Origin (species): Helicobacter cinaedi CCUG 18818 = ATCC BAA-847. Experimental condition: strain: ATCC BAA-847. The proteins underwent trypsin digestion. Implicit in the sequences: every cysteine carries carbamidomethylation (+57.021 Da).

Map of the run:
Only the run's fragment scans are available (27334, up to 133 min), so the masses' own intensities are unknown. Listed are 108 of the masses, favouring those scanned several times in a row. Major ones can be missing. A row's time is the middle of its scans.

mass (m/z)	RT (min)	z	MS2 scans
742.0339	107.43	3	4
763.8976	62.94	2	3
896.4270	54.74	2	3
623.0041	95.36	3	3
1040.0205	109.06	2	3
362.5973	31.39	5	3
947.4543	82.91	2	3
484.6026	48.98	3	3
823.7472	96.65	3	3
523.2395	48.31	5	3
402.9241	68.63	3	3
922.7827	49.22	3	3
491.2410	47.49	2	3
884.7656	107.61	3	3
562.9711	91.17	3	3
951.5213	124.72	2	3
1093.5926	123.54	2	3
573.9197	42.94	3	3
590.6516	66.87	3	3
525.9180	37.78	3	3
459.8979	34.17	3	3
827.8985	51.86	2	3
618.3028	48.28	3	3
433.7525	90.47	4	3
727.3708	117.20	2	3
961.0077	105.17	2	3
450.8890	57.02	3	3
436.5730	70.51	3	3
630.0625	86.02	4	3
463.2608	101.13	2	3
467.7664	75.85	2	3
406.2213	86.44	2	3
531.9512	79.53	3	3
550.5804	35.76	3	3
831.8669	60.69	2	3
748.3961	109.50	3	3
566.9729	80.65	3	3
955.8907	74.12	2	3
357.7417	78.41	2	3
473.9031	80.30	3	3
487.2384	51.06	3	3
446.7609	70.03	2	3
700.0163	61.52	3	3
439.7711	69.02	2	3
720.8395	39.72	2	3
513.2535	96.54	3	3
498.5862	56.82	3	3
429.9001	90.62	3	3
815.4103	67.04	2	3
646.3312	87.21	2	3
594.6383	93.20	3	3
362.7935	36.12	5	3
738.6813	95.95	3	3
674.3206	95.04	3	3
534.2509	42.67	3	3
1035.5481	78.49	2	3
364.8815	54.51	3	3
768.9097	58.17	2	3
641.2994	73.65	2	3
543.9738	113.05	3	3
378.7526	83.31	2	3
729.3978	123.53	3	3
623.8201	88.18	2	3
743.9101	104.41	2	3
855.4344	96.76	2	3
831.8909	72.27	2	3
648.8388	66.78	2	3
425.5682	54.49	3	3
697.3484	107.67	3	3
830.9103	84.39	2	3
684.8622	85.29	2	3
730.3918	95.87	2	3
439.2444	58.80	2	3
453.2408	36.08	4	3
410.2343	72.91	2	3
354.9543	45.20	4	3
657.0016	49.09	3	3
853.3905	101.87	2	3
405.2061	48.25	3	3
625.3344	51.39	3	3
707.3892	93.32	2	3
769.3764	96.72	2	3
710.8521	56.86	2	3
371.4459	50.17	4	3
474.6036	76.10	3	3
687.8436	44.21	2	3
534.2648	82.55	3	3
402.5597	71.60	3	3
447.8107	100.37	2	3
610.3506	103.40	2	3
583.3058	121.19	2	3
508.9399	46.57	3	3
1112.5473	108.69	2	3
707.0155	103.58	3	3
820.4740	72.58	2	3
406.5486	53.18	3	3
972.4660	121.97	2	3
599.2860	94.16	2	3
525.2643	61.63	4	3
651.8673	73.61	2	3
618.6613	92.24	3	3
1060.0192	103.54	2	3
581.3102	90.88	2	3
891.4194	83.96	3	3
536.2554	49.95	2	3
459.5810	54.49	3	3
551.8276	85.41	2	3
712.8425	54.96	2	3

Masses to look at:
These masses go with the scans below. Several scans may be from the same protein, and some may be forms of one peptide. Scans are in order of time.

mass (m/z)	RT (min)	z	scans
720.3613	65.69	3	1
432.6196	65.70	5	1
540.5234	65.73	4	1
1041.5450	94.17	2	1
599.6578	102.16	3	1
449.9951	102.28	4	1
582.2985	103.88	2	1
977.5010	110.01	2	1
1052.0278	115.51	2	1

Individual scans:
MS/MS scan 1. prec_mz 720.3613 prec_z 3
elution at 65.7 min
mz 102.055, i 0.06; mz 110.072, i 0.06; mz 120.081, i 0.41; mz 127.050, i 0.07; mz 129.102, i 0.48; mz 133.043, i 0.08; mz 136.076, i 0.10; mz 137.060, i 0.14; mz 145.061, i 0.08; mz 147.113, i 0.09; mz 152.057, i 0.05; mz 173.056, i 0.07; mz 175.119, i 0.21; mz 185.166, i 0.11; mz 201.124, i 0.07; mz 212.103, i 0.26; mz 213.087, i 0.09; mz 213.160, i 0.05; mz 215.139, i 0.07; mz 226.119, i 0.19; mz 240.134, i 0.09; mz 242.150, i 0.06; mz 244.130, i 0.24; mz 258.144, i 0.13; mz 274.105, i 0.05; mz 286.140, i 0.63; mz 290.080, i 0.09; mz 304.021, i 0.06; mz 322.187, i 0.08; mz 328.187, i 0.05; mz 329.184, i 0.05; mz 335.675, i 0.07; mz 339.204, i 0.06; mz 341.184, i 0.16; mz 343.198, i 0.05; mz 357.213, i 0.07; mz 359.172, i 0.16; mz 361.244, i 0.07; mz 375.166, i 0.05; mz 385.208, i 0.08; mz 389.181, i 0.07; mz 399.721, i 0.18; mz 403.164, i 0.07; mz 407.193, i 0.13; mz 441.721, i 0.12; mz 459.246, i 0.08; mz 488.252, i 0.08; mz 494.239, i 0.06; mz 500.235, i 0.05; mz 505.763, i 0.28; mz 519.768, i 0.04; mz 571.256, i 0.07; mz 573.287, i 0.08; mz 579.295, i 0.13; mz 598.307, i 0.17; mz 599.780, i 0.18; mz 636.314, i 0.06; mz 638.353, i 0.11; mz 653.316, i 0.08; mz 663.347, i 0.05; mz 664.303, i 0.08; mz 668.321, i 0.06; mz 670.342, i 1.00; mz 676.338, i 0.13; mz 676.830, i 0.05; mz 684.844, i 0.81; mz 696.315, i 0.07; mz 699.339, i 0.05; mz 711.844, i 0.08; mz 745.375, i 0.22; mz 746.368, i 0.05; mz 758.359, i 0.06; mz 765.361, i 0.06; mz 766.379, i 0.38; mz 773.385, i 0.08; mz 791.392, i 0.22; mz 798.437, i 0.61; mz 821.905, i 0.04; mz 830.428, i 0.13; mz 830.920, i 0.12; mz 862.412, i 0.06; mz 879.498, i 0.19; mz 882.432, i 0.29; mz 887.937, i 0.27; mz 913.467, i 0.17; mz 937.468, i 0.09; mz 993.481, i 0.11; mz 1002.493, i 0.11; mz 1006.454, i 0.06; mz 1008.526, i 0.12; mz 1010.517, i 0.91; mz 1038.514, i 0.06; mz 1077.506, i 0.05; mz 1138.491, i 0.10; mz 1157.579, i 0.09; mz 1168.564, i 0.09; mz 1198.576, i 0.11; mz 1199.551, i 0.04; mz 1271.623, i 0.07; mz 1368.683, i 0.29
What each peak is: 110.072 is immonium H | 120.081 is immonium F | 136.076 is immonium Y | 145.061 is a_2 | 173.056 is b_2 | 175.119 is y_1 | 185.166 is internal LV-28 | 212.103 is internal PN | 213.087 is internal PD | 213.160 is internal LV | 244.130 is internal DK | 258.144 is a_3 | 286.140 is b_3 | 322.187 is y_2 | 328.187 is internal DLV | 335.675 is y_5^2 | 341.184 is internal PDK | 343.198 is internal VDK | 357.213 is a_4 | 359.172 is internal PNF | 375.166 is internal YPN | 385.208 is b_4 | 399.721 is y_6^2 | 407.193 is internal DKY | 459.246 is y_3 | 488.252 is internal FPDK | 500.235 is b_5 | 505.763 is y_8^2 | 573.287 is y_4 | 579.295 is y_9^2 | 636.314 is y_10^2 | 653.316 is y_5-17 | 670.342 is y_5 | 676.338 is y_11-17^2 | 684.844 is y_11^2 | 745.375 is b_13^2 | 766.379 is y_12^2 | 773.385 is b_7-18 | 791.392 is b_7 | 798.437 is y_6 | 821.905 is y_13-17^2 | 830.428 is y_13^2 | 887.937 is y_14^2 | 913.467 is y_7 | 937.468 is y_15^2 | 993.481 is y_8-17 | 1002.493 is b_9 | 1010.517 is y_8 | 1157.579 is y_9 | 1271.623 is y_10 | 1368.683 is y_11
Call: GDLVDKYPNFPDKPNHFR [99%]
Probable second peptide in the scan: SGECELQNYTLK [z=2] - 147.113 is y_1 | 274.105 is b_3 | 361.244 is y_3 | 638.353 is y_5 | 879.498 is y_7 | 1168.564 is y_9

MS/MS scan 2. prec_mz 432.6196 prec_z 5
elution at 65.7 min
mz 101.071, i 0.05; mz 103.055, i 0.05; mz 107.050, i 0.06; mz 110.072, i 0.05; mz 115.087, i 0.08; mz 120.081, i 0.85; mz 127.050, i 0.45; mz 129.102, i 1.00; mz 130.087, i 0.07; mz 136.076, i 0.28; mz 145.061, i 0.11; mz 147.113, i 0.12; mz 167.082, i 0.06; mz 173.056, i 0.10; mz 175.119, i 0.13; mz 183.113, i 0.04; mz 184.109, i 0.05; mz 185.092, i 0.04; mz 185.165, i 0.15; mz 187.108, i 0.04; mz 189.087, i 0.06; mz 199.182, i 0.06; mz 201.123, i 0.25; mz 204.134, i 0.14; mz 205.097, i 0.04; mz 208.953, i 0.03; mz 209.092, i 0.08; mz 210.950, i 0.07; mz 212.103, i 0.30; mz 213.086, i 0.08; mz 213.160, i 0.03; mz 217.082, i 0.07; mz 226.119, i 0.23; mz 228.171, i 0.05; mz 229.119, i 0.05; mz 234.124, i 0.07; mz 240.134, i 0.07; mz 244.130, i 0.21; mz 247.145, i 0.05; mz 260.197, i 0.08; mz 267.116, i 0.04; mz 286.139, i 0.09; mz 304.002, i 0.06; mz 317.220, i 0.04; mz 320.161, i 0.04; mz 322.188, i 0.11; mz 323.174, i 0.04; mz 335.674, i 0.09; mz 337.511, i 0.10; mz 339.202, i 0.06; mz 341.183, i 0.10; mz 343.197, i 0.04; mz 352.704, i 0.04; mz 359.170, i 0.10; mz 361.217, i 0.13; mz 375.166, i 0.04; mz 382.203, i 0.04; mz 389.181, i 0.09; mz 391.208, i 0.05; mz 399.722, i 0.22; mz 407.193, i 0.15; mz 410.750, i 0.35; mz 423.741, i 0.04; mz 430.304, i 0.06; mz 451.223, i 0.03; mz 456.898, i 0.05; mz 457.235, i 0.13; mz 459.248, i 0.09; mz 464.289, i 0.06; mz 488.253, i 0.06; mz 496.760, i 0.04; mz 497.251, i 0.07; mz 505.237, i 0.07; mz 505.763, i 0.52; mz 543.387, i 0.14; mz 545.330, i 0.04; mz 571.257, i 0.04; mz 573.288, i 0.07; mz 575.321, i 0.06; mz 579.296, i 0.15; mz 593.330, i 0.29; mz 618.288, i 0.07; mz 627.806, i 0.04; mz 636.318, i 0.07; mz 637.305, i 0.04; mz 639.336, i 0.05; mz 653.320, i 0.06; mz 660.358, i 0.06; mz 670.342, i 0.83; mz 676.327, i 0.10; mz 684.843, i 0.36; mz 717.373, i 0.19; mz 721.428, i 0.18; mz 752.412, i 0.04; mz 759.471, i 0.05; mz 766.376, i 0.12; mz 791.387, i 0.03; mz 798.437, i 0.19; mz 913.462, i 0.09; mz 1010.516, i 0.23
Same neutral mass as scan 1, at another charge and at about the same time. Shared peaks include scan 1's y_6^2, y_7, y_8, y_8^2, y_9^2, y_10^2, y_11^2 and y_12^2.
What each peak is: 110.072 is immonium H | 120.081 is immonium F | 136.076 is immonium Y | 145.061 is a_2 | 173.056 is b_2 | 175.119 is y_1 | 184.109 is internal PN-28 | 185.092 is internal PD-28 | 185.165 is internal LV-28 | 201.123 is internal DL-28 | 212.103 is internal PN | 213.086 is internal PD | 213.160 is internal LV | 229.119 is internal DL | 244.130 is internal DK | 286.139 is b_3 | 322.188 is y_2 | 335.674 is y_5^2 | 337.511 is y_8^3 | 341.183 is internal PDK | 343.197 is internal VDK | 359.170 is internal PNF | 375.166 is internal YPN | 391.208 is y_6-17^2 | 399.722 is y_6^2 | 407.193 is internal DKY | 456.898 is y_11^3 | 457.235 is y_7^2 | 459.248 is y_3 | 488.253 is internal FPDK | 496.760 is y_8-18^2 | 497.251 is b_13^3 | 505.763 is y_8^2 | 573.288 is y_4 | 579.296 is y_9^2 | 627.806 is y_10-17^2 | 636.318 is y_10^2 | 653.320 is y_5-17 | 670.342 is y_5 | 676.327 is y_11-17^2 | 684.843 is y_11^2 | 766.376 is y_12^2 | 791.387 is b_7 | 798.437 is y_6 | 913.462 is y_7 | 1010.516 is y_8
Call: GDLVDKYPNFPDKPNHFR [99%]

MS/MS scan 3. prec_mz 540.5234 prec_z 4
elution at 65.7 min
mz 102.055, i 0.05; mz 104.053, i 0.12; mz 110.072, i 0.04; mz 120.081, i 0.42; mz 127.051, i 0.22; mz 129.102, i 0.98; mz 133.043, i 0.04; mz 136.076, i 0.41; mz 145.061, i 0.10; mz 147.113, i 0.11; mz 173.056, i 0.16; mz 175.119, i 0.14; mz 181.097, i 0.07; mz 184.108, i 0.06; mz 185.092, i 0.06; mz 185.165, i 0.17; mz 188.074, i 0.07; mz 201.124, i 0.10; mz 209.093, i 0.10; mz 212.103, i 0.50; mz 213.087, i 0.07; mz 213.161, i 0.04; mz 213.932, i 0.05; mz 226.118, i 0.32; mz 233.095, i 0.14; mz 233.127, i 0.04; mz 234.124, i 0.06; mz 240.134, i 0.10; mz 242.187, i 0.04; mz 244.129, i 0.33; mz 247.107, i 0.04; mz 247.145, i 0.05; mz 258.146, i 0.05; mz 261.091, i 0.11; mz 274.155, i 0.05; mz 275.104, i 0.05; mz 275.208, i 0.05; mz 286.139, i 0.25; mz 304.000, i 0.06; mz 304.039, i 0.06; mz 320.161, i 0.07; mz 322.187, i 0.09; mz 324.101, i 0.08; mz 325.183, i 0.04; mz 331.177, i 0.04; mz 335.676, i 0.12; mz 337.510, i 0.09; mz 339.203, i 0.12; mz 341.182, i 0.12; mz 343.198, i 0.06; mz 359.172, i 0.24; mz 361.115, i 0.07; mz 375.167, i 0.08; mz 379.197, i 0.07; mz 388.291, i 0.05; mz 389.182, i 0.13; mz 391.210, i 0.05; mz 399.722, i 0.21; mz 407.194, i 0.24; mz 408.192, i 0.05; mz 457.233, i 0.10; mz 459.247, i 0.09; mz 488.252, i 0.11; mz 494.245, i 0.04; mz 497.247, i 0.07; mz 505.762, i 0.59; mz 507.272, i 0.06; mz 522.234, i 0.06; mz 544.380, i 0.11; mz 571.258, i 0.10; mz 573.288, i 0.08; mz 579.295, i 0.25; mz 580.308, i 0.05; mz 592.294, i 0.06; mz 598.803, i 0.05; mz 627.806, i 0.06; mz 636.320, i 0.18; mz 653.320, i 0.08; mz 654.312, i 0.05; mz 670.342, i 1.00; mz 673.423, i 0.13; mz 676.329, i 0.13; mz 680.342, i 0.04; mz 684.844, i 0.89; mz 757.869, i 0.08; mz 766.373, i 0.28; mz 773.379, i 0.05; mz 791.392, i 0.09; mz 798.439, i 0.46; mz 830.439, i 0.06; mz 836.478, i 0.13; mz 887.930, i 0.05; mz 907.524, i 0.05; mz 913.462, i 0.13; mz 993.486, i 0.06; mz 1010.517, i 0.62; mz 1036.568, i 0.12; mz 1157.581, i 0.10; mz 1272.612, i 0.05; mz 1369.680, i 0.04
Same neutral mass as scan 1, in a different charge state and at about the same time. The peaks in common include scan 1's y_8, y_8^2, y_9, y_9^2, y_10^2, y_11^2, y_12^2 and y_14^2.
What each peak is: 110.072 is immonium H | 120.081 is immonium F | 136.076 is immonium Y | 145.061 is a_2 | 173.056 is b_2 | 175.119 is y_1 | 184.108 is internal PN-28 | 185.092 is internal PD-28 | 185.165 is internal LV-28 | 212.103 is internal PN | 213.087 is internal PD | 213.161 is internal LV | 244.129 is internal DK | 258.146 is a_3 | 286.139 is b_3 | 322.187 is y_2 | 335.676 is y_5^2 | 337.510 is y_8^3 | 341.182 is internal PDK | 343.198 is internal VDK | 359.172 is internal PNF | 375.167 is internal YPN | 391.210 is y_6-17^2 | 399.722 is y_6^2 | 407.194 is internal DKY | 457.233 is y_7^2 | 459.247 is y_3 | 488.252 is internal FPDK | 497.247 is b_13^3 | 505.762 is y_8^2 | 522.234 is internal YPNF | 573.288 is y_4 | 579.295 is y_9^2 | 592.294 is y_14^3 | 627.806 is y_10-17^2 | 636.320 is y_10^2 | 653.320 is y_5-17 | 670.342 is y_5 | 676.329 is y_11-17^2 | 684.844 is y_11^2 | 757.869 is y_12-17^2 | 766.373 is y_12^2 | 773.379 is b_7-18 | 791.392 is b_7 | 798.439 is y_6 | 887.930 is y_14^2 | 913.462 is y_7 | 993.486 is y_8-17 | 1010.517 is y_8 | 1157.581 is y_9
Call: GDLVDKYPNFPDKPNHFR [99%]
Probable second peptide in the scan: MEYCEAYEGVIKK [z=3] - 147.113 is y_1 | 261.091 is b_2 | 275.208 is y_2 | 388.291 is y_3 | 544.380 is y_5 | 673.423 is y_6 | 907.524 is y_8 | 1036.568 is y_9

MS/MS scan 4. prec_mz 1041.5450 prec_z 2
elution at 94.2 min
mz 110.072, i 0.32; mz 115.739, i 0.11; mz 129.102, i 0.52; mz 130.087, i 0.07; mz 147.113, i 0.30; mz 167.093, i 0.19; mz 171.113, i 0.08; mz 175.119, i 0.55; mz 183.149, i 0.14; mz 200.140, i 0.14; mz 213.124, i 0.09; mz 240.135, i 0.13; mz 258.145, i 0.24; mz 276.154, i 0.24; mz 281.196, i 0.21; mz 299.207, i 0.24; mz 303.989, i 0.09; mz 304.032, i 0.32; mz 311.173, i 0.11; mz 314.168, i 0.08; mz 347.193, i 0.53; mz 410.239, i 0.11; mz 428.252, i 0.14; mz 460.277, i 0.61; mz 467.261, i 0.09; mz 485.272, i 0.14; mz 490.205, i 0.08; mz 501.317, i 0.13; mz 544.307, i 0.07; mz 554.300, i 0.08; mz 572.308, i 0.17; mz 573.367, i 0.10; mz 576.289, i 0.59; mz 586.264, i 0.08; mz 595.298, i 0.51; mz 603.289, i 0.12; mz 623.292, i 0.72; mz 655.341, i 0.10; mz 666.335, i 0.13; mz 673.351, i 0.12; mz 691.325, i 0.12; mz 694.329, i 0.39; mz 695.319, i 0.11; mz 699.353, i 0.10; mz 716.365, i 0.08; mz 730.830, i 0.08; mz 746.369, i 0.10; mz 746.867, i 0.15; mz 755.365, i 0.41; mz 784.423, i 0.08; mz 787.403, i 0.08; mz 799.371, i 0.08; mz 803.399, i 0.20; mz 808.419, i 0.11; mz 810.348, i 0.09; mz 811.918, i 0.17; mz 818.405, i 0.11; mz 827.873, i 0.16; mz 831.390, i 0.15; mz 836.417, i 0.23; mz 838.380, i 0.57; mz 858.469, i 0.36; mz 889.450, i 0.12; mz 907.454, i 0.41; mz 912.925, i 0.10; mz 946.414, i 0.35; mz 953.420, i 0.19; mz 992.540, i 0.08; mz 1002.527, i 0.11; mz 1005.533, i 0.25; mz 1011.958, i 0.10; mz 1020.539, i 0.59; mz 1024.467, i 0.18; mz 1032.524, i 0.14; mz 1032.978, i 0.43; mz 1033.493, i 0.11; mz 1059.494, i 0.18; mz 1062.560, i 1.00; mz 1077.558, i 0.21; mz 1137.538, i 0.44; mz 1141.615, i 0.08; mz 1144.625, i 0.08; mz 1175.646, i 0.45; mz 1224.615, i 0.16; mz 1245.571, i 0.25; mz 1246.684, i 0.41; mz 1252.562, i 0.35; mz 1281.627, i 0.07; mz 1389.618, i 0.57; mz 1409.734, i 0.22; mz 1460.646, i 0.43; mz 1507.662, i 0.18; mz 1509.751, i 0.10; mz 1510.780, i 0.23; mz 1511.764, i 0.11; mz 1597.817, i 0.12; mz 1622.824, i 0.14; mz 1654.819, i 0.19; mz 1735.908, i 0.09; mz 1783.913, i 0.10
What each peak is: 129.102 is y_1-18 | 130.087 is y_1-17 | 147.113 is y_1 | 171.113 is internal AV | 200.140 is b_2 | 258.145 is y_2-18 | 276.154 is y_2 | 281.196 is b_3-18 | 299.207 is b_3 | 347.193 is y_3 | 410.239 is b_4-18 | 428.252 is b_4 | 460.277 is y_4 | 467.261 is b_5-18 | 485.272 is b_5 | 544.307 is a_6 | 554.300 is b_6-18 | 572.308 is b_6 | 573.367 is y_5 | 655.341 is b_7-18 | 673.351 is b_7 | 746.369 is b_15-18^2 | 746.867 is b_15-17^2 | 755.365 is b_15^2 | 784.423 is y_7-17 | 803.399 is b_16-17^2 | 808.419 is a_8 | 811.918 is b_16^2 | 818.405 is b_8-18 | 836.417 is b_8 | 858.469 is y_8 | 889.450 is b_9-18 | 907.454 is b_9 | 992.540 is a_10 | 1002.527 is b_10-18 | 1005.533 is y_9 | 1020.539 is b_10 | 1062.560 is y_10 | 1077.558 is b_11 | 1175.646 is y_11 | 1224.615 is b_12 | 1246.684 is y_12 | 1409.734 is y_13 | 1509.751 is b_15 | 1510.780 is y_14 | 1597.817 is y_15 | 1622.824 is b_16 | 1654.819 is y_16 | 1735.908 is b_17 | 1783.913 is y_17
Call: KAVEGSTYALGFGNNILAEK [99%]

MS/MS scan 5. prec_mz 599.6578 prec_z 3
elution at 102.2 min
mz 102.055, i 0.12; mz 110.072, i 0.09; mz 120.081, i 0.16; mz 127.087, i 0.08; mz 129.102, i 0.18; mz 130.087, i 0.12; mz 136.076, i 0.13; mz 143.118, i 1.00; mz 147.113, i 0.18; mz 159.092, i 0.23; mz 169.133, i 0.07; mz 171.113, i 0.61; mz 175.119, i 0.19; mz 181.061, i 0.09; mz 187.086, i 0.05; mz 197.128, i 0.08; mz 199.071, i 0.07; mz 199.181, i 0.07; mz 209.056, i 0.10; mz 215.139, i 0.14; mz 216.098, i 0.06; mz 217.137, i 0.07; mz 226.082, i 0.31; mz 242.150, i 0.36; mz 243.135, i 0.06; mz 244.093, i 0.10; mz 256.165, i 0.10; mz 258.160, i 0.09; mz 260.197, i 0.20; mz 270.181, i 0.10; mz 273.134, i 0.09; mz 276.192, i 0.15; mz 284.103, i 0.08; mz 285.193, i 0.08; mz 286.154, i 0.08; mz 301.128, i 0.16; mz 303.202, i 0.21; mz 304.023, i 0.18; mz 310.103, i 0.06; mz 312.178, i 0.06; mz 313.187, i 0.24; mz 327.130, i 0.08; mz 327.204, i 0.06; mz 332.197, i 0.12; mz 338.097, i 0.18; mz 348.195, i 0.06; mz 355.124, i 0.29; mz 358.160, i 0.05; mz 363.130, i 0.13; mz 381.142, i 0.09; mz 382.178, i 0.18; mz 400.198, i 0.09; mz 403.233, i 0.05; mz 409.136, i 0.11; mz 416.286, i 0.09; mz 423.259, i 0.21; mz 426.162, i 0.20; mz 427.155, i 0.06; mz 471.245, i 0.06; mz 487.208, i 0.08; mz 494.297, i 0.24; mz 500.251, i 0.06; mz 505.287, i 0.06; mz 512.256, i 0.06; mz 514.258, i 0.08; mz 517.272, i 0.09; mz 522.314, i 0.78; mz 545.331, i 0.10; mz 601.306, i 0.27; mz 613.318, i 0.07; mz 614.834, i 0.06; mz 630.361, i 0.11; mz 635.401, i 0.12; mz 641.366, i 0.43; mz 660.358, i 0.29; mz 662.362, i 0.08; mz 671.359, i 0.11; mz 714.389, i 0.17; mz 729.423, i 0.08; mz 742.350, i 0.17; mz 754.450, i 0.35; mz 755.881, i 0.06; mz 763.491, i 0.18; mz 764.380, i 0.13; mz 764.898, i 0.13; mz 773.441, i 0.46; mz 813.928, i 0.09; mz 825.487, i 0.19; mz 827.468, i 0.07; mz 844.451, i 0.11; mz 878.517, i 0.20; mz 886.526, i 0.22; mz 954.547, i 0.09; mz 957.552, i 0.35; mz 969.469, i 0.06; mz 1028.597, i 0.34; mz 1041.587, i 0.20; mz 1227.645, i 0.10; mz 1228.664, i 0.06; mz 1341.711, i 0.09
What each peak is: 110.072 is immonium H | 136.076 is immonium Y | 143.118 is a_2 | 159.092 is immonium W | 171.113 is b_2 | 175.119 is y_1 | 270.181 is b_3 | 312.178 is y_2 | 400.198 is internal VWN | 487.208 is internal WNW | 505.287 is y_4-17 | 522.314 is y_4 | 635.401 is y_5 | 662.362 is y_10-18^2 | 671.359 is y_10^2 | 755.881 is y_11-17^2 | 763.491 is y_6 | 813.928 is y_12^2 | 878.517 is y_7 | 1041.587 is y_8 | 1227.645 is y_9 | 1341.711 is y_10
Call: AVVWNWYDKIPLHR [99%]
Probable second peptide in the scan: EILDVLVENR [z=2] - 243.135 is b_2 | 471.245 is b_4 | 517.272 is y_4 | 729.423 is y_6 | 844.451 is y_7

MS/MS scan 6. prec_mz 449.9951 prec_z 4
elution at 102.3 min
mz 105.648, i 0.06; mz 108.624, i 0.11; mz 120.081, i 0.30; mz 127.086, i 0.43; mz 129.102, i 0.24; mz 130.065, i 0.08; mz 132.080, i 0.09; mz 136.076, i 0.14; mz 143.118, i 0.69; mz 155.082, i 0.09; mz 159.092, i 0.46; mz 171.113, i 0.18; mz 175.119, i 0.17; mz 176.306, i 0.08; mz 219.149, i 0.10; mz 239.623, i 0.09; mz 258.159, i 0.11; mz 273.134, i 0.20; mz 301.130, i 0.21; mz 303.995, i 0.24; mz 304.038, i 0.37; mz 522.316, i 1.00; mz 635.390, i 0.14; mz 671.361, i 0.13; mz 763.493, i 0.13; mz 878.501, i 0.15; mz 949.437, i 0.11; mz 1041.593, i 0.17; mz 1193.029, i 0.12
The same neutral mass as scan 5, in a different charge state and at about the same time. Shared peaks include that scan's b_2, y_1, y_4, y_5, y_6, y_8 and y_10^2.
What each peak is: 136.076 is immonium Y | 143.118 is a_2 | 159.092 is immonium W | 171.113 is b_2 | 175.119 is y_1 | 273.134 is internal WN-28 | 301.130 is internal WN | 522.316 is y_4 | 635.390 is y_5 | 671.361 is y_10^2 | 763.493 is y_6 | 1041.593 is y_8
Call: AVVWNWYDKIPLHR [99%]

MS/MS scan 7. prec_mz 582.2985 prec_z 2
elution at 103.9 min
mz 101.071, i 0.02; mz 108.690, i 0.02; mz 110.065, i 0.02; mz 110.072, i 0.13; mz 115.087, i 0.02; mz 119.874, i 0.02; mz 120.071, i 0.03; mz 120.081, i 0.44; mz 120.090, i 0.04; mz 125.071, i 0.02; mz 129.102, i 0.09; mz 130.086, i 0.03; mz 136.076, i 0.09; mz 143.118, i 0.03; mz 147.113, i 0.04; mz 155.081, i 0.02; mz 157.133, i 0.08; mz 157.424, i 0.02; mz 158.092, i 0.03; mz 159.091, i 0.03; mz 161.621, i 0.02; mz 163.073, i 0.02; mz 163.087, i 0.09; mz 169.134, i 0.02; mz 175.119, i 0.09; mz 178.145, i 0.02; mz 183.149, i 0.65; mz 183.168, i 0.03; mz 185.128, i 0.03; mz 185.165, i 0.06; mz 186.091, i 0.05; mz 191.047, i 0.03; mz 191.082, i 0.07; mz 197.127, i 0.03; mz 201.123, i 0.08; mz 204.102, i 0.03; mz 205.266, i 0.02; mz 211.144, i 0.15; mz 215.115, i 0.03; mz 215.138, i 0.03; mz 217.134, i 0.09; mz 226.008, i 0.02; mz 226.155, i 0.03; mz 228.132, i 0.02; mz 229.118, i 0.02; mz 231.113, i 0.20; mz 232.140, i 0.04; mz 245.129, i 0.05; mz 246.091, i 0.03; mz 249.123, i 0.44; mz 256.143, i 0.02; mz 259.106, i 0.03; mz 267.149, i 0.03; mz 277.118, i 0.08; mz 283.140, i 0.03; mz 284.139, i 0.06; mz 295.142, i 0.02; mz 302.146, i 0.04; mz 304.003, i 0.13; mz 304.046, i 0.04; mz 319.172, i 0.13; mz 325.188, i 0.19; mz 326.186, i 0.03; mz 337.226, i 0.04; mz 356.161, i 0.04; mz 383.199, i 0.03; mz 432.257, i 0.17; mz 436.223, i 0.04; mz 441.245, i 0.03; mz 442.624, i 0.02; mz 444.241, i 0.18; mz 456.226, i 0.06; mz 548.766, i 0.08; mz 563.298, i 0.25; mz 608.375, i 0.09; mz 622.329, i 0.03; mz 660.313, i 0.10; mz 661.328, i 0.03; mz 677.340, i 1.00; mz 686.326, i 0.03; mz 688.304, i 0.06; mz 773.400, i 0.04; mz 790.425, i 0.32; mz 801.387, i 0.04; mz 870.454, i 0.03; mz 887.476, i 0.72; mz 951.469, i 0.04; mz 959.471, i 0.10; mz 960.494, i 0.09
What each peak is: 120.081 is immonium F | 158.092 is y_1-17 | 175.119 is y_1 | 183.149 is internal PI-28 | 201.123 is internal LS | 211.144 is internal PI | 215.115 is y_2-17 | 217.134 is internal FP-28 | 228.132 is internal IN | 232.140 is y_2 | 245.129 is internal FP | 246.091 is internal NM | 249.123 is a_2 | 259.106 is b_2-18 | 277.118 is b_2 | 302.146 is y_3-17 | 319.172 is y_3 | 325.188 is internal PIN | 356.161 is b_3-18 | 432.257 is y_4 | 444.241 is y_8^2 | 456.226 is internal PINM | 563.298 is y_5 | 660.313 is y_6-17 | 677.340 is y_6 | 773.400 is y_7-17 | 790.425 is y_7 | 870.454 is y_8-17 | 887.476 is y_8
Call: EFPINMLSGR [99%]

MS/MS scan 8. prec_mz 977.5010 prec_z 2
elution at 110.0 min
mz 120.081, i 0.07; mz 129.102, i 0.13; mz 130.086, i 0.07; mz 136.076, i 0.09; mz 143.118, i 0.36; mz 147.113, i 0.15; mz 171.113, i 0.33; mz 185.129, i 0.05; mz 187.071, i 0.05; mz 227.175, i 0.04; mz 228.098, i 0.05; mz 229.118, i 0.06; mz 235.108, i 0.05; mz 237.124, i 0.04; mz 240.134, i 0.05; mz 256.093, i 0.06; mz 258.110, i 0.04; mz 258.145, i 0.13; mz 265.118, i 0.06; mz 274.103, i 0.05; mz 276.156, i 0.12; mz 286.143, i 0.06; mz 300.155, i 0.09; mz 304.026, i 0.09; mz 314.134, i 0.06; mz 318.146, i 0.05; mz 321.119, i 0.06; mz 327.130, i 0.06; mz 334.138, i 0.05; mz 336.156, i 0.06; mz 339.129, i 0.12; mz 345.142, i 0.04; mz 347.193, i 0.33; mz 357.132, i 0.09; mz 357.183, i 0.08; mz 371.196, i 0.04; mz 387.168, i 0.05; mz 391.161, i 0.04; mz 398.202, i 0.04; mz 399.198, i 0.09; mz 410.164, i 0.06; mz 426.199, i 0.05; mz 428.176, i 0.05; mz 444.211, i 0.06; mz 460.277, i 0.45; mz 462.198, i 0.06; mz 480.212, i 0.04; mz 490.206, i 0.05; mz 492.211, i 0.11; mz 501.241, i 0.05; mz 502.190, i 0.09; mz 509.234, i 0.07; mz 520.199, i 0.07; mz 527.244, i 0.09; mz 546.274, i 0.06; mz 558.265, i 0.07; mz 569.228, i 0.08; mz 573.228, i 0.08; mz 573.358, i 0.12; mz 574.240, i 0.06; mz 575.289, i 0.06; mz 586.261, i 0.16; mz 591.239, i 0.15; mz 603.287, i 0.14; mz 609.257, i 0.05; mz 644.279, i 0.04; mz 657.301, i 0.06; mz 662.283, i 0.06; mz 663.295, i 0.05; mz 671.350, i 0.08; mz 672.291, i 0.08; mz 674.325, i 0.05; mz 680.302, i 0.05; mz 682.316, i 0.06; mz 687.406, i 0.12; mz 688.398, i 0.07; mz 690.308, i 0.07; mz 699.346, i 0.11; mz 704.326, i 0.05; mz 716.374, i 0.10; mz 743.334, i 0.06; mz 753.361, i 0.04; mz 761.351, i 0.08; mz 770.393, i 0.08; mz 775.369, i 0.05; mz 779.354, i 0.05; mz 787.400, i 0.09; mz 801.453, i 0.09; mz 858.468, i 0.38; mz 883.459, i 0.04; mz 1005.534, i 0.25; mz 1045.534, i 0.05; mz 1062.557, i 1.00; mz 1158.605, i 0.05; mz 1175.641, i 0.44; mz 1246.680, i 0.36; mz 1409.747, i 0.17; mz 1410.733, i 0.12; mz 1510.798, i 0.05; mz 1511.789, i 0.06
Compared with scan 4, this peptide measures about 128.09 Da lighter. The peaks in common include that scan's y_5, y_8, y_9, y_10, y_11, y_12, y_13 and y_14. Moved by the same mass: scan 4's b_6 to 444.211 (b_5 here), b_9 to 779.354 (b_8 here).
What each peak is: 120.081 is immonium F | 129.102 is y_1-18 | 130.086 is y_1-17 | 136.076 is immonium Y | 143.118 is a_2 | 147.113 is y_1 | 171.113 is b_2 | 185.129 is internal AL | 187.071 is internal EG | 227.175 is internal IL | 229.118 is internal VE | 235.108 is internal YA | 237.124 is internal TY-28 | 256.093 is internal EGS-18 | 258.145 is y_2-18 | 265.118 is internal TY | 274.103 is internal EGS | 276.156 is y_2 | 300.155 is b_3 | 318.146 is internal TYA-18 | 336.156 is internal TYA | 347.193 is y_3 | 399.198 is internal GNNI | 426.199 is b_5-18 | 444.211 is b_5 | 460.277 is y_4 | 527.244 is b_6-18 | 573.358 is y_5 | 687.406 is y_6 | 690.308 is b_7-18 | 761.351 is b_8-18 | 779.354 is b_8 | 801.453 is y_7 | 858.468 is y_8 | 1005.534 is y_9 | 1045.534 is y_10-17 | 1062.557 is y_10 | 1158.605 is y_11-17 | 1175.641 is y_11 | 1246.680 is y_12 | 1409.747 is y_13 | 1510.798 is y_14 | 1511.789 is y_14 M+1
Call: AVEGSTYALGFGNNILAEK [99%]

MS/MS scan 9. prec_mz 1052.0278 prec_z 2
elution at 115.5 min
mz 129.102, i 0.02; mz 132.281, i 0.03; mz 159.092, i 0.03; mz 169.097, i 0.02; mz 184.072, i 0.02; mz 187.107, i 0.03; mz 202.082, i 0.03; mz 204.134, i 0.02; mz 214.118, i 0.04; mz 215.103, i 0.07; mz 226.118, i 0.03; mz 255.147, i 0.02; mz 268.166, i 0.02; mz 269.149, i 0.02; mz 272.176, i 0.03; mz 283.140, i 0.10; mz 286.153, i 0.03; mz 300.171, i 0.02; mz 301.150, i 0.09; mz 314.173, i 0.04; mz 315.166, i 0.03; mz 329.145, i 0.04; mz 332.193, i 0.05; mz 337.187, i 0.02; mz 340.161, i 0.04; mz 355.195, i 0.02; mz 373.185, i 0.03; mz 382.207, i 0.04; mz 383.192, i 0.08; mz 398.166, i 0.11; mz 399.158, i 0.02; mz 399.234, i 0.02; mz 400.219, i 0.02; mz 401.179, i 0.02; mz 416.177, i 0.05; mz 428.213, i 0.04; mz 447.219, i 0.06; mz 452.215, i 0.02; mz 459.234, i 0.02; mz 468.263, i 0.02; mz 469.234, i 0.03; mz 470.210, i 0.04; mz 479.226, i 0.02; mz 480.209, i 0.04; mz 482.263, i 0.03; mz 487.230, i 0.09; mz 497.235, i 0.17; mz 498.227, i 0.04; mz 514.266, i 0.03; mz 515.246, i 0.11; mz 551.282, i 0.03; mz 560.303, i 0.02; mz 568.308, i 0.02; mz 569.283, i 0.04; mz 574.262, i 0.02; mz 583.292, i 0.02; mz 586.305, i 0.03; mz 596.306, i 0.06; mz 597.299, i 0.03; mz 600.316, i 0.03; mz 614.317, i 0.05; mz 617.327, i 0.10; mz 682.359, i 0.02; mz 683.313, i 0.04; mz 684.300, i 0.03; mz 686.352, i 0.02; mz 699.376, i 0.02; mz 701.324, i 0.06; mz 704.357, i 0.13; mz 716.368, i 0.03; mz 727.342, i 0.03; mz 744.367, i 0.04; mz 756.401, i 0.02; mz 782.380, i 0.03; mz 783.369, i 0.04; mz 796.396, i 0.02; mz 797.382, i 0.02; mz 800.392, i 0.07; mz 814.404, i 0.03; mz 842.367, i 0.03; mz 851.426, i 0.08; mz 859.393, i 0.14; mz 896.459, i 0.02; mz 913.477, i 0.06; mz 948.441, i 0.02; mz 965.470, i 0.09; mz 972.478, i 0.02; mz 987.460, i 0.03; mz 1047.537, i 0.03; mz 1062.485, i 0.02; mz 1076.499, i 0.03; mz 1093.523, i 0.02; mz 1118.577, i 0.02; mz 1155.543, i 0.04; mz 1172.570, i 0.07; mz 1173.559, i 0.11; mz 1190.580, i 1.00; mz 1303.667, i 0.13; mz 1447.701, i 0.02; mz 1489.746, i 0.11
What each peak is: 129.102 is y_1-18 | 159.092 is immonium W | 184.072 is internal NS-18 | 187.107 is a_2 | 202.082 is internal NS | 204.134 is y_2 | 214.118 is internal VN | 215.103 is b_2 | 226.118 is internal PQ | 272.176 is internal WI-28 | 283.140 is internal VNS-18 | 286.153 is internal VW | 300.171 is internal WI | 301.150 is internal VNS | 314.173 is b_3 | 315.166 is y_3-17 | 329.145 is internal DVN | 332.193 is y_3 | 340.161 is internal PQN | 373.185 is internal SVW | 400.219 is a_4 | 416.177 is internal DVNS | 428.213 is b_4 | 447.219 is y_4 | 487.230 is internal NSVW | 497.235 is b_5-18 | 515.246 is b_5 | 560.303 is y_5 | 574.262 is internal PQNFS | 596.306 is b_6-18 | 614.317 is b_6 | 617.327 is y_6 | 686.352 is y_7-18 | 704.357 is y_7 | 782.380 is b_7-18 | 783.369 is b_7-17 | 800.392 is b_7 | 851.426 is y_8 | 896.459 is b_8-17 | 913.477 is b_8 | 948.441 is y_9-17 | 965.470 is y_9 | 1076.499 is y_10-17 | 1093.523 is y_10 | 1172.570 is y_11-18 | 1173.559 is y_11-17 | 1190.580 is y_11 | 1303.667 is y_12 | 1489.746 is y_13
Call: VDVNSVWIPQNFSGLDQGK [99%]

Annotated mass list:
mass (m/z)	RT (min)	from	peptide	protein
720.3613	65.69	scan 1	GDLVDKYPNFPDKPNHFR	Molybdopterin oxidoreductase (A0ABN0BA10)
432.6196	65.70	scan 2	GDLVDKYPNFPDKPNHFR	Molybdopterin oxidoreductase (A0ABN0BA10)
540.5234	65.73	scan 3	GDLVDKYPNFPDKPNHFR	Molybdopterin oxidoreductase (A0ABN0BA10)
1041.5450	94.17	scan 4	KAVEGSTYALGFGNNILAEK	Molybdopterin oxidoreductase (A0ABN0BA10)
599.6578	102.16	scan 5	AVVWNWYDKIPLHR	Molybdopterin oxidoreductase (A0ABN0BA10)
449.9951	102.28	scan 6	AVVWNWYDKIPLHR	Molybdopterin oxidoreductase (A0ABN0BA10)
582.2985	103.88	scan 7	EFPINMLSGR	Molybdopterin oxidoreductase (A0ABN0BA10)
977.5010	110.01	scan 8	AVEGSTYALGFGNNILAEK	Molybdopterin oxidoreductase (A0ABN0BA10)
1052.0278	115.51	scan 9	VDVNSVWIPQNFSGLDQGK	Molybdopterin oxidoreductase (A0ABN0BA10)

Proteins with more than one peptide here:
- Scans 1, 2, 3, 4, 5, 6, 7, 8 and 9: 6 peptides of Molybdopterin oxidoreductase (HCCG_00966, A0ABN0BA10). These scans cover residues 527-546, 562-575, 583-600, 617-626 and 690-708 of its 754 residues.